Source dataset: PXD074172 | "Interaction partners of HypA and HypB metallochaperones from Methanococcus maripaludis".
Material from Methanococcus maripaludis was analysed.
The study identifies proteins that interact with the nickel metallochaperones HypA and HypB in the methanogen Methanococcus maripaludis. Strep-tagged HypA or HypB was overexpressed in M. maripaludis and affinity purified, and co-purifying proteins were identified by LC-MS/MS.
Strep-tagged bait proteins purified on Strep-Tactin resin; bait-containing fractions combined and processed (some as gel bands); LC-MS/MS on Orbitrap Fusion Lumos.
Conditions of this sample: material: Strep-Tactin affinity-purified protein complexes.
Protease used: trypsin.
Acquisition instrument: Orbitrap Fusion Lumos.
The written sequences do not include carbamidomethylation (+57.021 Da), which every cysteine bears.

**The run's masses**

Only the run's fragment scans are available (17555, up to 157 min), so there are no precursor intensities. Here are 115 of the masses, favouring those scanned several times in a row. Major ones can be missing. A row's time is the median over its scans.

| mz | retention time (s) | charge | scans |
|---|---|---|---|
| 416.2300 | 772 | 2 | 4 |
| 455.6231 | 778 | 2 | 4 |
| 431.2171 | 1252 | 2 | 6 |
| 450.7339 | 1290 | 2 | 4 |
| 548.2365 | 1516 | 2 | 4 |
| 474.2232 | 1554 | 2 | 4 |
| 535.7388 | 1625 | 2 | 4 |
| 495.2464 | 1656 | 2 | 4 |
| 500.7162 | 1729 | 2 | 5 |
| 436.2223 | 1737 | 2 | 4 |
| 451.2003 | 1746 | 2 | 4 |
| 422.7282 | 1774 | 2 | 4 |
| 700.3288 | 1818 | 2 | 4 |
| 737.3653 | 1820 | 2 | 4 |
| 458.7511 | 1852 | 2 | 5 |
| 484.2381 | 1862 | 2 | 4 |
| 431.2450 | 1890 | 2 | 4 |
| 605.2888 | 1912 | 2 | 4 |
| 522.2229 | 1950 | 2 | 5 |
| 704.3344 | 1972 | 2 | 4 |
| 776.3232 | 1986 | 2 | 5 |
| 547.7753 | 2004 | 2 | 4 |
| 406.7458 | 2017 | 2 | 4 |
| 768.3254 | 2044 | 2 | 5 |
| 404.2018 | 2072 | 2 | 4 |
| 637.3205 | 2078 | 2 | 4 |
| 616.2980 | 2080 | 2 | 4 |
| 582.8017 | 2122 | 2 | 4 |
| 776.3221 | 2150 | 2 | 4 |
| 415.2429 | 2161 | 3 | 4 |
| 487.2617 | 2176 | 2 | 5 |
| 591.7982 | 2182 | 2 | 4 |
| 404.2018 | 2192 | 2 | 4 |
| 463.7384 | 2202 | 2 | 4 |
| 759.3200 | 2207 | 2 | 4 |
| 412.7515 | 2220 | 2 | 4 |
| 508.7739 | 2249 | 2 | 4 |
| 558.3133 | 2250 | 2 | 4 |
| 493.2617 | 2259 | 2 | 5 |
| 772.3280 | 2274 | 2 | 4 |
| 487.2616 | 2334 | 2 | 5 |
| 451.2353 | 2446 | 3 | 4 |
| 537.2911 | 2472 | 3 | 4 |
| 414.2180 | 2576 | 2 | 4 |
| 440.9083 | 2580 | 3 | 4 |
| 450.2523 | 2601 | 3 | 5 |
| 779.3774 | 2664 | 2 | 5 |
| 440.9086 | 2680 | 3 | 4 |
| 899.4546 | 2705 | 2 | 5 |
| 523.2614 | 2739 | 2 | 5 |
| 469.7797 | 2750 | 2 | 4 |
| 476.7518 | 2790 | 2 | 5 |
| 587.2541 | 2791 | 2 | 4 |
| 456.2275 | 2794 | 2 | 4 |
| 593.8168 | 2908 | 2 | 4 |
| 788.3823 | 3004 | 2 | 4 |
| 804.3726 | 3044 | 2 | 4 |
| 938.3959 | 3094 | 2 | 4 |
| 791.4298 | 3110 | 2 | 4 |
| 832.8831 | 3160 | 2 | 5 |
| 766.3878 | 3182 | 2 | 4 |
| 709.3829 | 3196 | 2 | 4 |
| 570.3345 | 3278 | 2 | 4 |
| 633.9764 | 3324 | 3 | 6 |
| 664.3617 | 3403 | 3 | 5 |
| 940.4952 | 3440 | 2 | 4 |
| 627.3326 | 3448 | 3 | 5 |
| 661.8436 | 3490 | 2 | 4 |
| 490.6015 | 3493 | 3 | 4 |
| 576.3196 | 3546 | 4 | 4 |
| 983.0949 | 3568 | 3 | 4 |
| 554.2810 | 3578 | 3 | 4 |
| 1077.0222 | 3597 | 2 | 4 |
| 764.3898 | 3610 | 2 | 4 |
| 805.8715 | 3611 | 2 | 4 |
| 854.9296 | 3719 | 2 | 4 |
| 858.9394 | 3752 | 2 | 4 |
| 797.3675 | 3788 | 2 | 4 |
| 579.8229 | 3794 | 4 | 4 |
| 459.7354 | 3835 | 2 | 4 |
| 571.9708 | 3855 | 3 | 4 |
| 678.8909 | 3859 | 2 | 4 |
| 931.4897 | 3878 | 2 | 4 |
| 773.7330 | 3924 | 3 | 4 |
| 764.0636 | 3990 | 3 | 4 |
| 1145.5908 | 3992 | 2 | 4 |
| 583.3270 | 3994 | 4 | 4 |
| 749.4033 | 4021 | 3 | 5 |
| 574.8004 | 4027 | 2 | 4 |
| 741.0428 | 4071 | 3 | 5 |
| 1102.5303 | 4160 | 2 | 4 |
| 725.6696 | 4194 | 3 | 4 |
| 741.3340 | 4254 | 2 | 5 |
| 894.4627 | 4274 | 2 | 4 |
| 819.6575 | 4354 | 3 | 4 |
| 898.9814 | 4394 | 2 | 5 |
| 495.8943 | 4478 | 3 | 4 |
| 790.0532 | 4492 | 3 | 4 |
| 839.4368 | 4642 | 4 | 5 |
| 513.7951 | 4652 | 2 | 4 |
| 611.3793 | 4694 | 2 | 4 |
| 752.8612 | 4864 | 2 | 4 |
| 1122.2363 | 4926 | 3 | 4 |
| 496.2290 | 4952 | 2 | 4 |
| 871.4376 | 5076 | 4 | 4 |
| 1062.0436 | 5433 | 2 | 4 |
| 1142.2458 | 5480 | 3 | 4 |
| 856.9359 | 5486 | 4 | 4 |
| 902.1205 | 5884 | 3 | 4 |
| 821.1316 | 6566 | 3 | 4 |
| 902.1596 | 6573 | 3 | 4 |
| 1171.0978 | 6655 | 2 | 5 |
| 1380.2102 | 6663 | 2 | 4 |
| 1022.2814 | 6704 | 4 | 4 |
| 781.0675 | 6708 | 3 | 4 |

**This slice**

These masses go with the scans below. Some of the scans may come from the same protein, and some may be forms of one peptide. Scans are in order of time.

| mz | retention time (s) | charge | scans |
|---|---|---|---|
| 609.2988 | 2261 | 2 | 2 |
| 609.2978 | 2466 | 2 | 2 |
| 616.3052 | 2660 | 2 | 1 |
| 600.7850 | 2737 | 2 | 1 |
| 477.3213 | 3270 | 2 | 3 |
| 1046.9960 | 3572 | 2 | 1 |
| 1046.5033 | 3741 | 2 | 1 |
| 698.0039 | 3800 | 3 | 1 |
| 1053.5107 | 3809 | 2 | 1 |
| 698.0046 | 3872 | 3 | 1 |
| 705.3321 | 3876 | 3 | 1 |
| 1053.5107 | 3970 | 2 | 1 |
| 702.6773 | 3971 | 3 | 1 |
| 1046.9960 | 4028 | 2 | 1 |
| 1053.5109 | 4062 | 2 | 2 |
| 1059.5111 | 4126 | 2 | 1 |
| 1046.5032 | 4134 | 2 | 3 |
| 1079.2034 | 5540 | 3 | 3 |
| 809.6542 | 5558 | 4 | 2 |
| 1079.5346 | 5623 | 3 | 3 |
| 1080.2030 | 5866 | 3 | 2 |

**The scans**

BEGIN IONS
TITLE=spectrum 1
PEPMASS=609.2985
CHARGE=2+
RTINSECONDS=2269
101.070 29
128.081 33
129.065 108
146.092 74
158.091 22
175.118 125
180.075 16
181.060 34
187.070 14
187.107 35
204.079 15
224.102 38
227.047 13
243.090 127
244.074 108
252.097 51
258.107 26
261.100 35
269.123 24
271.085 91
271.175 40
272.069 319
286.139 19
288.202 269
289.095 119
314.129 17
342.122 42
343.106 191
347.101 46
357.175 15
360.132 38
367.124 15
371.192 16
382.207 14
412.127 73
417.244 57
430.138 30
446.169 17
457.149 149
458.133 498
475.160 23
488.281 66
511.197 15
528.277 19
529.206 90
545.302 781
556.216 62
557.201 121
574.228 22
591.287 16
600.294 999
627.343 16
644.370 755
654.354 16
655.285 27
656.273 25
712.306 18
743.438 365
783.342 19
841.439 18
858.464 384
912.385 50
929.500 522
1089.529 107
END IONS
Suggested sequence: QCADVVGAELR [firm]
Source protein: A-type ATP synthase subunit I (atpI, Q6LYF2)
Ion assignments: {"600.294": "precursor-H2O²⁺", "545.302": "y5", "644.370": "y6", "929.500": "y9", "458.133": "b4-NH3", "858.464": "y8", "743.438": "y7", "272.069": "b2-NH3", "288.202": "y2", "343.106": "b3-NH3", "457.149": "b4-H2O", "175.118": "y1", "557.201": "b5-NH3", "289.095": "b2", "129.065": "internal-GA", "1089.529": "y10", "271.085": "b2-H2O", "488.281": "y4", "556.216": "b5-H2O", "417.244": "y3", "912.385": "b9-H2O", "347.101": "internal-CAD", "342.122": "b3-H2O", "271.175": "y2-NH3", "360.132": "b3", "261.100": "a2", "101.070": "a1", "655.285": "b6-H2O", "258.107": "internal-GAE", "656.273": "b6-NH3", "475.160": "b4", "158.091": "y1-NH3", "574.228": "b5", "783.342": "b8-H2O", "528.277": "y5-NH3", "286.139": "internal-ADV", "712.306": "b7-H2O", "841.439": "y8-NH3", "446.169": "internal-CADV", "627.343": "y6-NH3", "371.192": "internal-DVVG", "357.175": "internal-VGAE", "187.070": "internal-AD"}

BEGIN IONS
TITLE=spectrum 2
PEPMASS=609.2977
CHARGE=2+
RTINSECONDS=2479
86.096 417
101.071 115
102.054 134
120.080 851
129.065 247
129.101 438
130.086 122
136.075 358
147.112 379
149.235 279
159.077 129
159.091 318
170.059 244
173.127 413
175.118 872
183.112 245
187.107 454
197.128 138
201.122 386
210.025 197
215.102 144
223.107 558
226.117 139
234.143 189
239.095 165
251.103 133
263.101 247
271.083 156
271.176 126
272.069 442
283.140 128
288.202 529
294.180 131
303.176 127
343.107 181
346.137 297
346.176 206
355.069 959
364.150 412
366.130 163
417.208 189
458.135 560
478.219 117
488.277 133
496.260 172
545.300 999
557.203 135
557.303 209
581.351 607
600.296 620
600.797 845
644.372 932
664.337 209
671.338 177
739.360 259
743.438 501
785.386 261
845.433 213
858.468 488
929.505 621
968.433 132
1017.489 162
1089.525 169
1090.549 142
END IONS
Same precursor as scan 1, but 4 min later. The peaks in common include that scan's y2, y4, y5, y6, y7, y8, y9 and y10.
Suggested sequence: QCADVVGAELR [firm]
Source protein: A-type ATP synthase subunit I (atpI, Q6LYF2)
Ion assignments: {"545.300": "y5", "644.372": "y6", "175.118": "y1", "600.797": "precursor-NH3²⁺", "929.505": "y9", "600.296": "precursor-H2O²⁺", "458.135": "b4-NH3", "288.202": "y2", "743.438": "y7", "858.468": "y8", "187.107": "internal-DV-CO", "272.069": "b2-NH3", "86.096": "L/I immonium", "129.065": "internal-GA", "343.107": "b3-NH3", "1089.525": "y10", "271.083": "b2-H2O", "215.102": "internal-DV", "557.203": "b5-NH3", "102.054": "E immonium", "488.277": "y4", "271.176": "y2-NH3", "101.071": "a1"}

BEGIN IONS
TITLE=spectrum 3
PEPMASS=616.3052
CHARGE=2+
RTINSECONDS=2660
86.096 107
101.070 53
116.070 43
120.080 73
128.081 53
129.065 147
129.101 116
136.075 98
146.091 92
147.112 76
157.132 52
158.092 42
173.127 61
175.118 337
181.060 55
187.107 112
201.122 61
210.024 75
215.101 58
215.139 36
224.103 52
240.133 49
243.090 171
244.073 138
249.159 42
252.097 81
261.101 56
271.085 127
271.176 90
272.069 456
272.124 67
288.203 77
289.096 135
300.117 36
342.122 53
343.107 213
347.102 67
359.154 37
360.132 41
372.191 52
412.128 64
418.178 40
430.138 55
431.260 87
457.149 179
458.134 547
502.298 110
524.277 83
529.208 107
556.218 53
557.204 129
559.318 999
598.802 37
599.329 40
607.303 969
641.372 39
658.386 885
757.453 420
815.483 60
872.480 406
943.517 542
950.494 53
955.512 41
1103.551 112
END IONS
Relative to scan 1, this peptide measures about 14.01 Da heavier. The peaks in common include scan 1's b2, b3, y1 and y2. Moved by the same mass: scan 1's y3 to 431.260, y4 to 502.298, y5 to 559.318, y6 to 658.386, y7 to 757.453.
Suggested sequence: QCADVVGAE[+14.0157]LR [good]
Source protein: A-type ATP synthase subunit I (atpI, Q6LYF2)
Ion assignments: {"559.318": "y5", "607.303": "precursor-H2O²⁺", "658.386": "y6", "458.134": "b4-NH3", "943.517": "y9", "272.069": "b2-NH3", "757.453": "y7", "872.480": "y8", "175.118": "y1", "343.107": "b3-NH3", "457.149": "b4-H2O", "129.065": "internal-GA", "289.096": "b2", "557.204": "b5-NH3", "271.085": "b2-H2O", "1103.551": "y10", "187.107": "internal-DV-CO", "502.298": "y4", "86.096": "L/I immonium", "271.176": "y2-NH3", "431.260": "y3", "288.203": "y2", "272.124": "internal-GAE[+14.0157]", "347.102": "internal-CAD", "215.101": "internal-DV", "261.101": "a2", "556.218": "b5-H2O", "101.070": "a1", "342.122": "b3-H2O", "158.092": "y1-NH3", "360.132": "b3"}

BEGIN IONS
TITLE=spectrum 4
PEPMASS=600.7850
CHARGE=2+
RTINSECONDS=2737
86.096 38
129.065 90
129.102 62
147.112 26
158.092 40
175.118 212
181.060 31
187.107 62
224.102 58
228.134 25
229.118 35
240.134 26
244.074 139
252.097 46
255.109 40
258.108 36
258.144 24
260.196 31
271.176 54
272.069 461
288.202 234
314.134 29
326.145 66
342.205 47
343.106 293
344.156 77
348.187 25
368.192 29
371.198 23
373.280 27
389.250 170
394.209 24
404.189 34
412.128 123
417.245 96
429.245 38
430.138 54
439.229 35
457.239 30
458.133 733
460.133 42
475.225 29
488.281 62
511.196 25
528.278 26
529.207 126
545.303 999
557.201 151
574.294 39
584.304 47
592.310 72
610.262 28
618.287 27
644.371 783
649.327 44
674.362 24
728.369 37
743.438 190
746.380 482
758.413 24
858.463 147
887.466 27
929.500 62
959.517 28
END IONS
Against scan 2, the neutral mass is about 17.03 Da lighter. The peaks in common include scan 2's y1, y2, y4, y5, y6, y7, y8 and y9.
Suggested sequence: [-17.0265]-QCADVVGAELR [firm]
Source protein: A-type ATP synthase subunit I (atpI, Q6LYF2)
Ion assignments: {"545.303": "y5", "644.371": "y6", "458.133": "b4", "272.069": "b2", "343.106": "b3", "288.202": "y2", "175.118": "y1", "743.438": "y7", "557.201": "b5", "858.463": "y8", "244.074": "a2", "529.207": "a5", "417.245": "y3", "129.065": "internal-GA", "929.500": "y9", "488.281": "y4", "430.138": "a4", "271.176": "y2-NH3", "158.092": "y1-NH3", "86.096": "L/I immonium", "258.108": "internal-GAE", "528.278": "y5-NH3", "228.134": "internal-VGA"}

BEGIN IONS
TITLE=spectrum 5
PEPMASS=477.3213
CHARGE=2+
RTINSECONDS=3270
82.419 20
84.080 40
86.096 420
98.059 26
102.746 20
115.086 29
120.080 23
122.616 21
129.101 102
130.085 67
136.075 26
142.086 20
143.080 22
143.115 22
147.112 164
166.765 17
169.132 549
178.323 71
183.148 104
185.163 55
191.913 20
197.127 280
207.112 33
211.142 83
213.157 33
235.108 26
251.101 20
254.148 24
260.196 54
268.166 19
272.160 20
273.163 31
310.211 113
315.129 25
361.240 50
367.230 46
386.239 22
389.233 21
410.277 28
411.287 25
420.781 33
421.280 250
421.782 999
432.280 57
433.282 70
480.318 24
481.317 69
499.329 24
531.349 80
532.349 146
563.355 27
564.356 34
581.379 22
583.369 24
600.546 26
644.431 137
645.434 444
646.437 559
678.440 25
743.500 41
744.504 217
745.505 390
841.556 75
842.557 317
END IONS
Suggested sequence: IPVIVATLK [firm]
Source protein: A-type ATP synthase subunit I (atpI, Q6LYF2)
Ion assignments: {"86.096": "L/I immonium", "147.112": "y1", "644.431": "y6", "310.211": "b3", "183.148": "a2", "129.101": "y1-H2O", "211.142": "b2", "531.349": "y5", "130.085": "y1-NH3", "432.280": "y4", "260.196": "y2", "361.240": "y3", "743.500": "y7", "84.080": "K-NH3 immonium", "420.781": "y8²⁺", "254.148": "internal-VAT-H2O", "480.318": "internal-PVIVA", "272.160": "internal-VAT"}

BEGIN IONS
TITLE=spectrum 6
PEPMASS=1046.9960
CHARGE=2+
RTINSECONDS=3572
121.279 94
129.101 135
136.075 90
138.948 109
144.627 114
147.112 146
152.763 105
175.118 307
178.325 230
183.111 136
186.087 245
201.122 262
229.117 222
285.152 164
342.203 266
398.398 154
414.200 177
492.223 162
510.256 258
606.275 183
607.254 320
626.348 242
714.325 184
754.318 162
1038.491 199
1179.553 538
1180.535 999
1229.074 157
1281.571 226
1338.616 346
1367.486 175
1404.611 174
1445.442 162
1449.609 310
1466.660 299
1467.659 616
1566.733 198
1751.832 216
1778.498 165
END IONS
Suggested sequence: LDIANVEGTPSEIFN[+0.9840]DTEK [firm]
Source protein: A-type ATP synthase subunit I (atpI, Q6LYF2)
Ion assignments: {"1180.535": "y10", "1467.659": "y13", "1338.616": "y12", "607.254": "y5", "342.203": "b3", "201.122": "a2", "510.256": "b5-NH3", "186.087": "internal-AN", "626.348": "b6", "1281.571": "y11", "229.117": "b2", "1751.832": "y16", "1038.491": "precursor-NH3²⁺", "1566.733": "y14", "414.200": "internal-DIAN", "285.152": "internal-ANV", "492.223": "y4", "754.318": "y6", "147.112": "y1", "129.101": "y1-H2O"}

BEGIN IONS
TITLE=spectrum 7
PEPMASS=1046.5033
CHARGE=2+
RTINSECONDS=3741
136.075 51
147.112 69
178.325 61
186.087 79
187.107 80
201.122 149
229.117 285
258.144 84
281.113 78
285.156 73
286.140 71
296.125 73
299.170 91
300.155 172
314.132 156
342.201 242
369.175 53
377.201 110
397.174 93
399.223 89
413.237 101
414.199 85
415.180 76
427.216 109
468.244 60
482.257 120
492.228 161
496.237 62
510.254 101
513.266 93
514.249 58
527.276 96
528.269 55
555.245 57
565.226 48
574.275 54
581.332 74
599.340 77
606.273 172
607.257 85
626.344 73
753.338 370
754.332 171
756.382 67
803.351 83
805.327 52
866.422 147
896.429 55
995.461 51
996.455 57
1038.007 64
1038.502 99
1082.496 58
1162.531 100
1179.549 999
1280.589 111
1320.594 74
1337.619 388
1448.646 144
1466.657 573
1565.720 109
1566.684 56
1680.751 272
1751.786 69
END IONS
Against scan 6, the neutral mass is about 0.99 Da lighter. Recurring here: that scan's b2, b3, b6, y1 and y4. Moved by the same mass: scan 6's y5 to 606.273, y6 to 753.338, y10 to 1179.549, y11 to 1280.589, y12 to 1337.619.
Suggested sequence: LDIANVEGTPSEIFNDTEK [firm]
Source protein: A-type ATP synthase subunit I (atpI, Q6LYF2)
Ion assignments: {"1179.549": "y10", "1466.657": "y13", "1337.619": "y12", "753.338": "y6", "229.117": "b2", "342.201": "b3", "606.273": "y5", "300.155": "internal-DIA", "492.228": "y4", "314.132": "internal-PSE", "201.122": "a2", "866.422": "y7", "1448.646": "y13-H2O", "1280.589": "y11", "377.201": "y3", "1565.720": "y14", "427.216": "internal-PSEI", "413.237": "b4", "510.254": "b5-NH3", "1162.531": "y10-NH3", "527.276": "b5", "299.170": "internal-IAN", "414.199": "internal-DIAN", "258.144": "y2-H2O", "186.087": "internal-AN", "415.180": "internal-TPSE", "1320.594": "y12-NH3", "296.125": "internal-PSE-H2O", "285.156": "internal-ANV", "626.344": "b6", "286.140": "internal-VEG", "147.112": "y1", "1082.496": "y9", "896.429": "b9-NH3", "995.461": "y8"}

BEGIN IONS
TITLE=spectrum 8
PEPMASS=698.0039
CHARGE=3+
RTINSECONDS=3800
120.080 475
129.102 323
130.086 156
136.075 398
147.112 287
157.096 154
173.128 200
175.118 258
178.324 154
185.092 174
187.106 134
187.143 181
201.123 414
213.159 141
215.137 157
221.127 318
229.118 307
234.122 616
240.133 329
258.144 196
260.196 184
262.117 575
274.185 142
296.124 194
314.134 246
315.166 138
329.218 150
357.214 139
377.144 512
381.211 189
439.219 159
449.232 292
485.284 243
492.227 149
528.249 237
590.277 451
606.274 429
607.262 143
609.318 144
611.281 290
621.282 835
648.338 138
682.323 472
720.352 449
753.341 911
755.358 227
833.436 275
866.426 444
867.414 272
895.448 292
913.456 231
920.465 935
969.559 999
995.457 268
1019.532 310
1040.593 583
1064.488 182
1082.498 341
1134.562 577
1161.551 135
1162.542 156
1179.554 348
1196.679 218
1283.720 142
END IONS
The same neutral mass as scan 7, in a different charge state. Shared peaks include that scan's y1, y4, y5, y6, y7, y8, y9 and y10.
Suggested sequence: LDIANVEGTPSEIFNDTEK [firm]
Source protein: A-type ATP synthase subunit I (atpI, Q6LYF2)
Ion assignments: {"753.341": "y6", "377.144": "internal-FND", "120.080": "F immonium", "590.277": "y10²⁺", "866.426": "y7", "606.274": "y5", "201.123": "a2", "1179.554": "y10", "1082.498": "y9", "129.102": "y1-H2O", "229.118": "b2", "895.448": "b9-H2O", "147.112": "y1", "867.414": "y16-NH3²⁺", "995.457": "y8", "314.134": "internal-PSE", "913.456": "b9", "258.144": "y2-H2O", "296.124": "internal-PSE-H2O", "1064.488": "y9-H2O", "1162.542": "y10-NH3", "130.086": "y1-NH3", "492.227": "y4", "609.318": "b6-NH3", "1161.551": "y10-H2O"}

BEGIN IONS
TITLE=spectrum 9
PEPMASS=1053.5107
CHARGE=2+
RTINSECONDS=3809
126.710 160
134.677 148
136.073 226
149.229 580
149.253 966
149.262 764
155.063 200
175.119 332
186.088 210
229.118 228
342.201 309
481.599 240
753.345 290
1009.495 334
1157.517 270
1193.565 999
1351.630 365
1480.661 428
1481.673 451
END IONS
Suggested sequence: LDIANVEGTPSE[+14.0157]IFNDTEK [speculative]
Source protein: A-type ATP synthase subunit I (atpI, Q6LYF2), if the peptide is right
Ion assignments: {"1193.565": "y10", "1481.673": "y13 isotope", "1480.661": "y13", "1351.630": "y12", "342.201": "b3", "753.345": "y6", "229.118": "b2"}

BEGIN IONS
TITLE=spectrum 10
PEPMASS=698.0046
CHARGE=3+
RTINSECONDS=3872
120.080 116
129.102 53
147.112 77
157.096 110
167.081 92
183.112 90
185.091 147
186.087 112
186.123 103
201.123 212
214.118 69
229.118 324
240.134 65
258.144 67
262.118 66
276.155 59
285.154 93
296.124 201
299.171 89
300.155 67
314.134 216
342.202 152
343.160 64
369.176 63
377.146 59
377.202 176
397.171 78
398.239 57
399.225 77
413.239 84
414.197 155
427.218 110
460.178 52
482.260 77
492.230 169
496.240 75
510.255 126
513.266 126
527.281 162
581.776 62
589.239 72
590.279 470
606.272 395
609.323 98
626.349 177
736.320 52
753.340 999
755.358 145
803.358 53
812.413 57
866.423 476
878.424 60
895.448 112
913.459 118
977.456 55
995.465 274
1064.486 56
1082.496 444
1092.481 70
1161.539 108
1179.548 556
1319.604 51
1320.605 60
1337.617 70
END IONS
The same neutral mass as scan 7, at another charge, but 2 min later. The peaks in common include scan 7's y4, y5, y6, y7, y8, y9, y10 and y12.
Suggested sequence: LDIANVEGTPSEIFNDTEK [firm]
Source protein: A-type ATP synthase subunit I (atpI, Q6LYF2)
Ion assignments: {"753.340": "y6", "1179.548": "y10", "866.423": "y7", "590.279": "y10²⁺", "1082.496": "y9", "606.272": "y5", "229.118": "b2", "995.465": "y8", "314.134": "internal-PSE", "201.123": "a2", "296.124": "internal-PSE-H2O", "626.349": "b6", "377.202": "y3", "492.230": "y4", "527.281": "b5", "414.197": "internal-DIAN", "342.202": "b3", "185.091": "internal-PS", "510.255": "b5-NH3", "913.459": "b9", "120.080": "F immonium", "895.448": "b9-H2O", "186.087": "internal-AN", "427.218": "internal-PSEI", "157.096": "internal-PS-CO", "1161.539": "y10-H2O", "186.123": "internal-NV-CO", "609.323": "b6-NH3", "285.154": "internal-ANV", "167.081": "internal-PS-H2O", "299.171": "internal-IAN", "413.239": "b4", "147.112": "y1", "589.239": "y5-NH3", "1337.617": "y12", "214.118": "internal-NV", "258.144": "y2-H2O", "300.155": "internal-DIA", "262.118": "internal-FN", "343.160": "internal-NVE", "1320.605": "y12-H2O isotope", "377.146": "internal-FND", "276.155": "y2", "812.413": "b8", "398.239": "internal-IANV", "1064.486": "y9-H2O", "977.456": "y8-H2O", "129.102": "y1-H2O", "736.320": "y6-NH3", "1319.604": "y12-H2O"}

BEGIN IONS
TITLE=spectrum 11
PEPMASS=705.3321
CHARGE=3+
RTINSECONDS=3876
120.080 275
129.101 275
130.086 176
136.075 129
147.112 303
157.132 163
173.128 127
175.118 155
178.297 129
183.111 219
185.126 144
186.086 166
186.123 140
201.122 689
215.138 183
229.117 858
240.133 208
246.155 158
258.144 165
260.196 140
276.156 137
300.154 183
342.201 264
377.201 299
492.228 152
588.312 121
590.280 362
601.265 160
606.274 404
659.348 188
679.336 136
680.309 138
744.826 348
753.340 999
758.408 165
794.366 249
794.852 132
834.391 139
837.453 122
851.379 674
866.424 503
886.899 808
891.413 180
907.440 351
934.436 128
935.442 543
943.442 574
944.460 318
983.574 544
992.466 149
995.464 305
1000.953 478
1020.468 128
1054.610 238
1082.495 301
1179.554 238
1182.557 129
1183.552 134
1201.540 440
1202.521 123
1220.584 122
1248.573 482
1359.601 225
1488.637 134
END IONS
Suggested sequence: unknown

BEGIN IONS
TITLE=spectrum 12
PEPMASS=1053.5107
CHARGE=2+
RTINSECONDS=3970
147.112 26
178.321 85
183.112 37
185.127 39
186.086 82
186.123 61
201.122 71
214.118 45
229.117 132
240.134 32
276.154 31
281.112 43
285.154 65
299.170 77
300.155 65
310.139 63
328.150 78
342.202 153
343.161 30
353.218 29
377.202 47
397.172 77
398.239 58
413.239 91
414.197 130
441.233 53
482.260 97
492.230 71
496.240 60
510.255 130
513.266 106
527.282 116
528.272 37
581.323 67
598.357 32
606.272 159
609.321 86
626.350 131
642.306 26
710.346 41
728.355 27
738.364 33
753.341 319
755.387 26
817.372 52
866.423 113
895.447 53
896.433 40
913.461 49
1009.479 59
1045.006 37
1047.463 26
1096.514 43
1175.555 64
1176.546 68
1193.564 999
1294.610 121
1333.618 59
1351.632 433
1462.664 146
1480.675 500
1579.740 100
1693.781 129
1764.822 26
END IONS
Against scan 7, this peptide measures about 14.01 Da heavier. The peaks in common include that scan's b5, b6, y1, y3, y4, y5, y6 and y7. Shifted by that mass: that scan's y8 to 1009.479, y9 to 1096.514, y10 to 1193.564, y11 to 1294.610, y12 to 1351.632.
Suggested sequence: LDIANVEGTPSE[+14.0157]IFNDTEK [good]
Source protein: A-type ATP synthase subunit I (atpI, Q6LYF2)
Ion assignments: {"1193.564": "y10", "1480.675": "y13", "1351.632": "y12", "753.341": "y6", "606.272": "y5", "342.202": "b3", "1462.664": "y13-H2O", "229.117": "b2", "626.350": "b6", "414.197": "internal-DIAN", "510.255": "b5-NH3", "1693.781": "y15", "1294.610": "y11", "527.282": "b5", "866.423": "y7", "1579.740": "y14", "413.239": "b4", "609.321": "b6-NH3", "186.086": "internal-AN", "328.150": "internal-PSE[+14.0157]", "299.170": "internal-IAN", "492.230": "y4", "201.122": "a2", "1176.546": "y10-NH3", "285.154": "internal-ANV", "300.155": "internal-DIA", "1175.555": "y10-H2O", "310.139": "internal-PSE[+14.0157]-H2O", "186.123": "internal-NV-CO", "1333.618": "y12-H2O", "1009.479": "y8", "398.239": "internal-IANV", "441.233": "internal-PSE[+14.0157]I", "895.447": "b9-H2O", "913.461": "b9", "377.202": "y3", "214.118": "internal-NV", "1096.514": "y9", "896.433": "b9-NH3", "185.127": "internal-IA", "1045.006": "precursor-NH3²⁺", "738.364": "b7-NH3", "598.357": "a6", "276.154": "y2", "343.161": "internal-NVE", "755.387": "b7", "147.112": "y1", "1764.822": "y16"}

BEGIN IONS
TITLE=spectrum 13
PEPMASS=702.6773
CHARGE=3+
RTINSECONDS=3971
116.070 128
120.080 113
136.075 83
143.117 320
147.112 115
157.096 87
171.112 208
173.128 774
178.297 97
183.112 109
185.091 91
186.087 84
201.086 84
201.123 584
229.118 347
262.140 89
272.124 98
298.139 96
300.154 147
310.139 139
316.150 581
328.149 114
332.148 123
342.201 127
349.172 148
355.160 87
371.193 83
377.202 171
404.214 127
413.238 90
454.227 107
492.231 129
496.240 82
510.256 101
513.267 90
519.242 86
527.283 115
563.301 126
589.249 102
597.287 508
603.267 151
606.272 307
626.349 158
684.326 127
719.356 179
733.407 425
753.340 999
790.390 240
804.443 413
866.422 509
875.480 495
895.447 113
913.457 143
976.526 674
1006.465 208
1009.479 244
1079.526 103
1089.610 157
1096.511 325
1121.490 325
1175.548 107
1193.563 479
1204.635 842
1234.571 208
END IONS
The same neutral mass as scan 12, at another charge and at about the same time. The peaks in common include that scan's y3, y4, y5, y6, y7, y8, y9 and y10.
Suggested sequence: LDIANVEGTPSE[+14.0157]IFNDTEK [good]
Source protein: A-type ATP synthase subunit I (atpI, Q6LYF2)
Ion assignments: {"753.340": "y6", "201.123": "a2", "866.422": "y7", "597.287": "y10²⁺", "1193.563": "y10", "229.118": "b2", "1096.511": "y9", "606.272": "y5", "1009.479": "y8", "377.202": "y3", "626.349": "b6", "300.154": "internal-DIA", "913.457": "b9", "310.139": "internal-PSE[+14.0157]-H2O", "492.231": "y4", "404.214": "internal-E[+14.0157]IF", "342.201": "b3", "147.112": "y1", "527.283": "b5", "328.149": "internal-PSE[+14.0157]", "895.447": "b9-H2O", "120.080": "F immonium", "1175.548": "y10-H2O", "1079.526": "b11-H2O", "589.249": "y5-NH3", "510.256": "b5-NH3", "185.091": "internal-PS", "413.238": "b4", "157.096": "internal-PS-CO", "186.087": "internal-AN", "496.240": "y8-H2O²⁺"}

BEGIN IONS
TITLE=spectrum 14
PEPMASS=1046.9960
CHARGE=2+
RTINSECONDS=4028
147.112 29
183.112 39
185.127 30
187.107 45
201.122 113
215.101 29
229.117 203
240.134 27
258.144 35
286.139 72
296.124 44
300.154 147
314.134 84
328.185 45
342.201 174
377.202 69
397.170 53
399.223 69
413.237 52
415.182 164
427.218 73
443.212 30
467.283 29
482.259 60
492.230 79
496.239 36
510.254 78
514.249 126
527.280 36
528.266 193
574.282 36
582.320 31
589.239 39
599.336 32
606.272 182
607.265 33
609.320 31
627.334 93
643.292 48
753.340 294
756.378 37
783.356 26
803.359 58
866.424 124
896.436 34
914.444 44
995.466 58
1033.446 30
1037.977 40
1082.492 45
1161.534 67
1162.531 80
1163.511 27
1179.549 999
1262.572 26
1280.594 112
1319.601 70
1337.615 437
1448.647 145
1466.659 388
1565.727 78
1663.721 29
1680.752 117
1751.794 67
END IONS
Same precursor as scan 6, but 8 min later. A modification may sit on another residue here, which would move the fragments between the two sites. Shared peaks include that scan's b2, b3, y1, y4 and y16.
Suggested sequence: LDIAN[+0.9840]VEGTPSEIFNDTEK [firm]
Source protein: A-type ATP synthase subunit I (atpI, Q6LYF2)
Ion assignments: {"1179.549": "y10", "1337.615": "y12", "1466.659": "y13", "753.340": "y6", "229.117": "b2", "528.266": "b5", "606.272": "y5", "342.201": "b3", "415.182": "internal-DIAN[+0.9840]", "300.154": "internal-DIA", "1448.647": "y13-H2O", "866.424": "y7", "1680.752": "y15", "201.122": "a2", "1280.594": "y11", "627.334": "b6", "314.134": "internal-PSE", "1162.531": "y10-NH3", "492.230": "y4", "510.254": "b5-H2O", "1565.727": "y14", "427.218": "internal-PSEI", "286.139": "internal-AN[+0.9840]V", "1319.601": "y12-H2O", "377.202": "y3", "399.223": "internal-IAN[+0.9840]V", "1161.534": "y10-H2O", "1751.794": "y16", "995.466": "y8", "413.237": "b4", "187.107": "internal-N[+0.9840]V-CO", "1082.492": "y9", "296.124": "internal-PSE-H2O", "914.444": "b9", "589.239": "y5-NH3", "756.378": "b7", "574.282": "internal-PSEIF", "258.144": "y2-H2O", "896.436": "b9-H2O", "599.336": "a6", "609.320": "b6-H2O", "185.127": "internal-IA", "147.112": "y1", "215.101": "internal-N[+0.9840]V", "1663.721": "y15-NH3"}

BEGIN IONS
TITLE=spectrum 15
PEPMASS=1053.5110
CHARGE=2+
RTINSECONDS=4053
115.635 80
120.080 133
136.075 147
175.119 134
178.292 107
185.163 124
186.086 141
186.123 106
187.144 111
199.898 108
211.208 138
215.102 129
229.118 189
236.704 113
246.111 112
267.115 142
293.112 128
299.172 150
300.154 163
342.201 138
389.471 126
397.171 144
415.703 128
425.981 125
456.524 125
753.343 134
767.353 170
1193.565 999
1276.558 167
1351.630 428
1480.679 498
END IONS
Suggested sequence: unidentified

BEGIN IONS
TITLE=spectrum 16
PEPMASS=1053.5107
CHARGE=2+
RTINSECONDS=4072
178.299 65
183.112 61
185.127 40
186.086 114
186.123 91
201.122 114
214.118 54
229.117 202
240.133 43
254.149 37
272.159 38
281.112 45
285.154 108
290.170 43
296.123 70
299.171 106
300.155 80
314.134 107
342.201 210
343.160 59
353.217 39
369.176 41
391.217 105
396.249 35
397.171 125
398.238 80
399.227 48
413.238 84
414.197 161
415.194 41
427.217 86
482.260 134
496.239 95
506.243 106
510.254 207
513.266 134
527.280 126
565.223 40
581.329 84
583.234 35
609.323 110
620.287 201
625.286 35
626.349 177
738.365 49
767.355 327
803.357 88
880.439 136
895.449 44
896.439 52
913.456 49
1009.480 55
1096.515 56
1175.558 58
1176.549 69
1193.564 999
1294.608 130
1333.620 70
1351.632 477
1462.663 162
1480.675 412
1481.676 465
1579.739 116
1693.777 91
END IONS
The same precursor as scan 12, but 2 min later. A modification may sit on another residue here, which would move the fragments between the two sites. The peaks in common include that scan's y8, y9, y10, y11, y12, y13, y14 and y15.
Suggested sequence: LDIANVEGTPSEIFNDTE[+14.0157]K [good]
Source protein: A-type ATP synthase subunit I (atpI, Q6LYF2)
Ion assignments: {"1193.564": "y10", "1351.632": "y12", "1481.676": "y13 isotope", "1480.675": "y13", "767.355": "y6", "342.201": "b3", "510.254": "b5-NH3", "229.117": "b2", "620.287": "y5", "626.349": "b6", "1462.663": "y13-H2O", "414.197": "internal-DIAN", "880.439": "y7", "1294.608": "y11", "527.280": "b5", "1579.739": "y14", "201.122": "a2", "186.086": "internal-AN", "609.323": "b6-NH3", "285.154": "internal-ANV", "314.134": "internal-PSE", "299.171": "internal-IAN", "506.243": "y4", "391.217": "y3", "186.123": "internal-NV-CO", "1693.777": "y15", "427.217": "internal-PSEI", "413.238": "b4", "398.238": "internal-IANV", "300.155": "internal-DIA", "1333.620": "y12-H2O", "296.123": "internal-PSE-H2O", "343.160": "internal-NVE", "1175.558": "y10-H2O", "1096.515": "y9", "1009.480": "y8", "214.118": "internal-NV", "896.439": "b9-NH3", "738.365": "b7-NH3", "913.456": "b9", "895.449": "b9-H2O", "290.170": "y2", "185.127": "internal-IA", "272.159": "y2-H2O"}

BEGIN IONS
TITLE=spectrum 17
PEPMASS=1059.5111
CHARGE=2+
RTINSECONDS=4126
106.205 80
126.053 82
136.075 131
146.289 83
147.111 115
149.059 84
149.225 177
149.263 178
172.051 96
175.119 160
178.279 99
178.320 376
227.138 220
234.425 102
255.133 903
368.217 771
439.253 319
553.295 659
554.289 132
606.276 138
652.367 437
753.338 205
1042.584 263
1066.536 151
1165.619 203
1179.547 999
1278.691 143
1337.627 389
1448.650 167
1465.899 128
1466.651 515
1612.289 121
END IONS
Against scan 7, the neutral mass is about 26.02 Da heavier. Shared peaks include scan 7's y1, y5, y6, y10, y12 and y13. Shifted by that mass: that scan's b2 to 255.133, b3 to 368.217, b4 to 439.253, b5 to 553.295, b6 to 652.367.
Suggested sequence: [+26.0157]-LDIANVEGTPSEIFNDTEK [good]
Source protein: A-type ATP synthase subunit I (atpI, Q6LYF2)
Ion assignments: {"1179.547": "y10", "255.133": "b2", "368.217": "b3", "553.295": "b5", "1466.651": "y13", "652.367": "b6", "1337.627": "y12", "439.253": "b4", "227.138": "a2", "753.338": "y6", "1448.650": "y13-H2O", "606.276": "y5", "147.111": "y1"}

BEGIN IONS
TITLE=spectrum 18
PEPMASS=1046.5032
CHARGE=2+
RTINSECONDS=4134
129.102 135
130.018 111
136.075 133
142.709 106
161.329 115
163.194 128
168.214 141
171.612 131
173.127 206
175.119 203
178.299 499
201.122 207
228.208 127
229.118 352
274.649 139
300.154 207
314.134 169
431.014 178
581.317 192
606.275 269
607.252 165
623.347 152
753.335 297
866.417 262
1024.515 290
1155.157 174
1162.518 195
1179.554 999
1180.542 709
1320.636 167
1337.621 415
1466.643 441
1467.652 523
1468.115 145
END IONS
Same neutral mass as scan 10, in a different charge state, but 4 min later. Shared peaks include that scan's b2, y5, y6, y7, y10 and y12.
Suggested sequence: LDIANVEGTPSEIFNDTEK [good]
Source protein: A-type ATP synthase subunit I (atpI, Q6LYF2)
Ion assignments: {"1179.554": "y10", "1467.652": "y13 isotope", "1466.643": "y13", "1337.621": "y12", "229.118": "b2", "753.335": "y6", "606.275": "y5", "866.417": "y7", "201.122": "a2", "300.154": "internal-DIA", "1162.518": "y10-NH3", "314.134": "internal-PSE", "129.102": "y1-H2O"}

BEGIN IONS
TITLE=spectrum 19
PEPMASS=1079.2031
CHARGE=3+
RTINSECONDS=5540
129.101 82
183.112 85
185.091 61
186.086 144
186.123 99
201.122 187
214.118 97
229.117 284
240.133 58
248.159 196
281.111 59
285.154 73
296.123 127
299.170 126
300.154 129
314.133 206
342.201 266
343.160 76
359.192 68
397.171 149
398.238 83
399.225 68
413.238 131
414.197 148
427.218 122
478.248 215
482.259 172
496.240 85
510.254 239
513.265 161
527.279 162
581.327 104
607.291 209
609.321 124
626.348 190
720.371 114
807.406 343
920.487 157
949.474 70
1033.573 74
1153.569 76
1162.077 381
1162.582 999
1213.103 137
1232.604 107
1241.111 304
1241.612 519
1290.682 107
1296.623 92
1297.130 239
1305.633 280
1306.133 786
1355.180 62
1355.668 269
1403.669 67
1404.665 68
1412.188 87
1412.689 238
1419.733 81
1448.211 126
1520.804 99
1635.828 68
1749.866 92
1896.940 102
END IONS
Relative to scan 7, this peptide measures about 1143.60 Da heavier. The peaks in common include scan 7's b2, b3, b4, b5 and b6. Shifted by that mass: scan 7's y3 to 1520.804 (y13 here), y4 to 1635.828 (y14 here), y5 to 1749.866 (y15 here), y6 to 1896.940 (y16 here).
Suggested sequence: LDIANVEGTPSEIFNDTEKELLSIETETK [firm]
Source protein: A-type ATP synthase subunit I (atpI, Q6LYF2)
Ion assignments: {"1162.582": "y20²⁺ isotope", "1306.133": "y23²⁺ isotope", "1241.612": "y22²⁺ isotope", "1162.077": "y20²⁺", "807.406": "y7", "1241.111": "y22²⁺", "229.117": "b2", "1305.633": "y23²⁺", "342.201": "b3", "1297.130": "y23-NH3²⁺", "510.254": "b5-NH3", "1412.689": "y25²⁺ isotope", "478.248": "y4", "607.291": "y5", "314.133": "internal-PSE", "248.159": "y2", "626.348": "b6", "201.122": "a2", "527.279": "b5", "920.487": "y8", "414.197": "internal-DIAN", "186.086": "internal-AN", "413.238": "b4", "300.154": "internal-DIA", "296.123": "internal-PSE-H2O", "299.170": "internal-IAN", "609.321": "b6-NH3", "427.218": "internal-PSEI", "720.371": "y6", "1232.604": "y22-NH3²⁺", "1896.940": "y16", "186.123": "internal-NV-CO", "1520.804": "y13", "214.118": "internal-NV", "1749.866": "y15", "1296.623": "y23-H2O²⁺", "1412.188": "y25²⁺", "398.238": "internal-IANV", "129.101": "y1-H2O", "1153.569": "y20-NH3²⁺", "343.160": "internal-NVE", "1033.573": "y9", "285.154": "internal-ANV", "1635.828": "y14", "359.192": "y3-H2O", "1403.669": "y25-NH3²⁺", "185.091": "internal-PS"}

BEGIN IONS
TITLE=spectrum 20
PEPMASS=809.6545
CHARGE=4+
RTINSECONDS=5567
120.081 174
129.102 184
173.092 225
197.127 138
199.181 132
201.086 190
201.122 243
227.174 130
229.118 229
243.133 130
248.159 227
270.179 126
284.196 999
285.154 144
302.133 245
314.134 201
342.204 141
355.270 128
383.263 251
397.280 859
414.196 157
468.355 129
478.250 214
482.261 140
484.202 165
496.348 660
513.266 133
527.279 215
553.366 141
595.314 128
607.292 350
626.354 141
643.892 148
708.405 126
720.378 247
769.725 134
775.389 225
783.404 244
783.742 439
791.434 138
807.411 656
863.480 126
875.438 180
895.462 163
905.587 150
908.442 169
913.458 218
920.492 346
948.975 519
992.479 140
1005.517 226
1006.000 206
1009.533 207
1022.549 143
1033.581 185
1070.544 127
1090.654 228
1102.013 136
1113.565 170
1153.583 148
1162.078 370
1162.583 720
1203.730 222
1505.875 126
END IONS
Same neutral mass as scan 19, in a different charge state and at about the same time. Shared peaks include scan 19's y2, y4, y5, y6, y7, y8, y9 and y20²⁺.
Suggested sequence: LDIANVEGTPSEIFNDTEKELLSIETETK [firm]
Source protein: A-type ATP synthase subunit I (atpI, Q6LYF2)
Ion assignments: {"1162.583": "y20²⁺ isotope", "807.411": "y7", "948.975": "y16²⁺", "1162.078": "y20²⁺", "607.292": "y5", "920.492": "y8", "720.378": "y6", "201.122": "a2", "229.118": "b2", "248.159": "y2", "1005.517": "y17²⁺", "913.458": "b9", "527.279": "b5", "478.250": "y4", "314.134": "internal-PSE", "1033.581": "y9", "129.102": "y1-H2O", "875.438": "y15²⁺", "120.081": "F immonium", "1113.565": "y19²⁺", "895.462": "b9-H2O", "414.196": "internal-DIAN", "1153.583": "y20-NH3²⁺", "285.154": "internal-ANV", "342.204": "b3", "626.354": "b6", "1102.013": "b20²⁺"}

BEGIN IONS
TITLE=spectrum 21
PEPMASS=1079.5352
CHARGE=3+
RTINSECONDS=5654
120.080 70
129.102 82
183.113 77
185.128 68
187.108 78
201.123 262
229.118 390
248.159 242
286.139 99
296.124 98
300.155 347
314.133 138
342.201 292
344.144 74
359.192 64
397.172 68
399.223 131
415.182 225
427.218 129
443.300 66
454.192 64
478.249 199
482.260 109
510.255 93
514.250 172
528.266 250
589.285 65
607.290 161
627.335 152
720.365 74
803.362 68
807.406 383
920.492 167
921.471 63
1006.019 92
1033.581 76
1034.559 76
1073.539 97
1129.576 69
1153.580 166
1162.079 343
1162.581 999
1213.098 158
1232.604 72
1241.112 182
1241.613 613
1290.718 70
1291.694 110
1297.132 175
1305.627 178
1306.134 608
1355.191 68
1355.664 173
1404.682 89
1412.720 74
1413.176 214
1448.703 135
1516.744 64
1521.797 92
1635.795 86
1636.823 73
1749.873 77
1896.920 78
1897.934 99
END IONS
Suggested sequence: LDIAN[+0.9840]VEGTPSEIFNDTEKELLSIETETK [speculative] / LDIANVEGTPSEIFN[+0.9840]DTEKELLSIETETK [speculative]
Source protein: A-type ATP synthase subunit I (atpI, Q6LYF2), if the peptide is right
Ion assignments for the first candidate: {"229.118": "b2", "807.406": "y7", "300.155": "internal-DIA", "1162.079": "y20²⁺", "342.201": "b3", "201.123": "a2", "528.266": "b5", "248.159": "y2", "415.182": "internal-DIAN[+0.9840]", "478.249": "y4", "1241.112": "y22²⁺", "1305.627": "y23²⁺", "1297.132": "y23-NH3²⁺", "920.492": "y8", "607.290": "y5", "627.335": "b6", "314.133": "internal-PSE", "399.223": "internal-IAN[+0.9840]V", "427.218": "internal-PSEI", "1897.934": "y16 isotope", "286.139": "internal-AN[+0.9840]V", "296.124": "internal-PSE-H2O", "1073.539": "precursor-H2O³⁺", "510.255": "b5-H2O", "129.102": "y1-H2O", "1896.920": "y16", "1749.873": "y15", "1033.581": "y9", "344.144": "internal-N[+0.9840]VE", "1232.604": "y22-NH3²⁺", "120.080": "F immonium", "1290.718": "y11", "185.128": "internal-IA", "589.285": "y5-H2O", "359.192": "y3-H2O"}

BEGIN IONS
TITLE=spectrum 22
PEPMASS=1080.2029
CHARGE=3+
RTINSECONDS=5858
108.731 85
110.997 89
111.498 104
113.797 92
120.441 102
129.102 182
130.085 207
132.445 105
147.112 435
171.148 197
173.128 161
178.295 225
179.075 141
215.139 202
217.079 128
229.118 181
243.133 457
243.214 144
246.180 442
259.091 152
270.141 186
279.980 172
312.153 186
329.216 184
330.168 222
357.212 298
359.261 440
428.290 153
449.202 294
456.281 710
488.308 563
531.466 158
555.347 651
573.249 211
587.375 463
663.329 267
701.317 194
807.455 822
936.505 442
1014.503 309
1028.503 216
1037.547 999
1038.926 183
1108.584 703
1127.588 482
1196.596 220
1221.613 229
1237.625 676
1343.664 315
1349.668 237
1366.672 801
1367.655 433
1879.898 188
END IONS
Suggested sequence: VVSGLVSQEDISELESSLEEATEGYVEIVK [firm]
Source protein: A-type ATP synthase subunit I (atpI, Q6LYF2)
Ion assignments: {"1037.547": "y9", "807.455": "y7", "1366.672": "y12", "456.281": "b5", "1108.584": "y10", "1237.625": "y11", "555.347": "b6", "488.308": "y4", "1127.588": "b11", "587.375": "y5", "243.133": "internal-EL", "936.505": "y8", "246.180": "y2", "359.261": "y3", "147.112": "y1", "1343.664": "b13", "1014.503": "b10", "357.212": "internal-VSGL", "449.202": "internal-EGYV", "130.085": "y1-NH3", "215.139": "internal-EL-CO", "171.148": "a2", "129.102": "y1-H2O", "229.118": "internal-DI", "259.091": "internal-EE"}

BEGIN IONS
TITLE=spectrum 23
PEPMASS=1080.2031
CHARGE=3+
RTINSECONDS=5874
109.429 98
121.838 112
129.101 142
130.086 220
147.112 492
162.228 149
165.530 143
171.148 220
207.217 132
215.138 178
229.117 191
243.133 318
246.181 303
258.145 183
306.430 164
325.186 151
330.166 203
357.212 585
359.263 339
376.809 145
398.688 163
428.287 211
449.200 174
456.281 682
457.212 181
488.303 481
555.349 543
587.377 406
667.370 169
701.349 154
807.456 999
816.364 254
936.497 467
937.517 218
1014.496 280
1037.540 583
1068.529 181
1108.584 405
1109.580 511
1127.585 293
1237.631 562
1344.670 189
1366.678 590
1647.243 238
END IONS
Same precursor as scan 22 and at about the same time. The peaks in common include scan 22's y4, y5, y7, y8, y9, y10, y11 and y12.
Suggested sequence: VVSGLVSQEDISELESSLEEATEGYVEIVK [firm]
Source protein: A-type ATP synthase subunit I (atpI, Q6LYF2)
Ion assignments: {"807.456": "y7", "456.281": "b5", "1366.678": "y12", "357.212": "internal-VSGL", "1037.540": "y9", "1237.631": "y11", "555.349": "b6", "1109.580": "b11-H2O", "147.112": "y1", "488.303": "y4", "936.497": "y8", "587.377": "y5", "1108.584": "y10", "359.263": "y3", "243.133": "internal-EL", "246.181": "y2", "1127.585": "b11", "1014.496": "b10", "171.148": "a2", "130.086": "y1-NH3", "428.287": "a5", "330.166": "internal-ISE", "229.117": "internal-DI", "258.145": "internal-SGL", "215.138": "internal-EL-CO", "449.200": "internal-EGYV", "325.186": "b4-H2O", "129.101": "y1-H2O"}

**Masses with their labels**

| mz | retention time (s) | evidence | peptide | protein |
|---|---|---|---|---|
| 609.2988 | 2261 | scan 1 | QCADVVGAELR | atpI |
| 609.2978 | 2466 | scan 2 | QCADVVGAELR | atpI |
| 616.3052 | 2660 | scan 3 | QCADVVGAE[+14.0157]LR | atpI |
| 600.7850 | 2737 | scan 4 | [-17.0265]-QCADVVGAELR | atpI |
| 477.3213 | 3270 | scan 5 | IPVIVATLK | atpI |
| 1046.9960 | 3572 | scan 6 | LDIANVEGTPSEIFN[+0.9840]DTEK | atpI |
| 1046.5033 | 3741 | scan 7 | LDIANVEGTPSEIFNDTEK | atpI |
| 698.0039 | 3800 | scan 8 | LDIANVEGTPSEIFNDTEK | atpI |
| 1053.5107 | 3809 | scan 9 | LDIANVEGTPSE[+14.0157]IFNDTEK (only a guess) | atpI, if the peptide is right |
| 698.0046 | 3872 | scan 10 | LDIANVEGTPSEIFNDTEK | atpI |
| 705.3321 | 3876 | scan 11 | no label | - |
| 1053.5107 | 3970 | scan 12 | LDIANVEGTPSE[+14.0157]IFNDTEK | atpI |
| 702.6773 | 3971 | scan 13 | LDIANVEGTPSE[+14.0157]IFNDTEK | atpI |
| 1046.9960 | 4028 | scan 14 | LDIAN[+0.9840]VEGTPSEIFNDTEK | atpI |
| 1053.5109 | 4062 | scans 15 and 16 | LDIANVEGTPSEIFNDTE[+14.0157]K | atpI |
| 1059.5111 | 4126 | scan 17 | [+26.0157]-LDIANVEGTPSEIFNDTEK | atpI |
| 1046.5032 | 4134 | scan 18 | LDIANVEGTPSEIFNDTEK | atpI |
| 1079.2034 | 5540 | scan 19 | LDIANVEGTPSEIFNDTEKELLSIETETK | atpI |
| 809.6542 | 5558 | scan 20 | LDIANVEGTPSEIFNDTEKELLSIETETK | atpI |
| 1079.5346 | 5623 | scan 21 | LDIAN[+0.9840]VEGTPSEIFNDTEKELLSIETETK (only a guess) | atpI, if the peptide is right |
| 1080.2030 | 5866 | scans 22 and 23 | VVSGLVSQEDISELESSLEEATEGYVEIVK | atpI |

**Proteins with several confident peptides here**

- Scans 1, 2, 3, 4, 5, 6, 7, 8, 10, 12, 13, 14, 16, 17, 18, 19, 20, 22 and 23: 5 peptides of A-type ATP synthase subunit I (atpI, Q6LYF2). These scans cover residues 168-197, 210-229 and 236-264 of its 686 residues. Scans 9 and 21 may belong here too.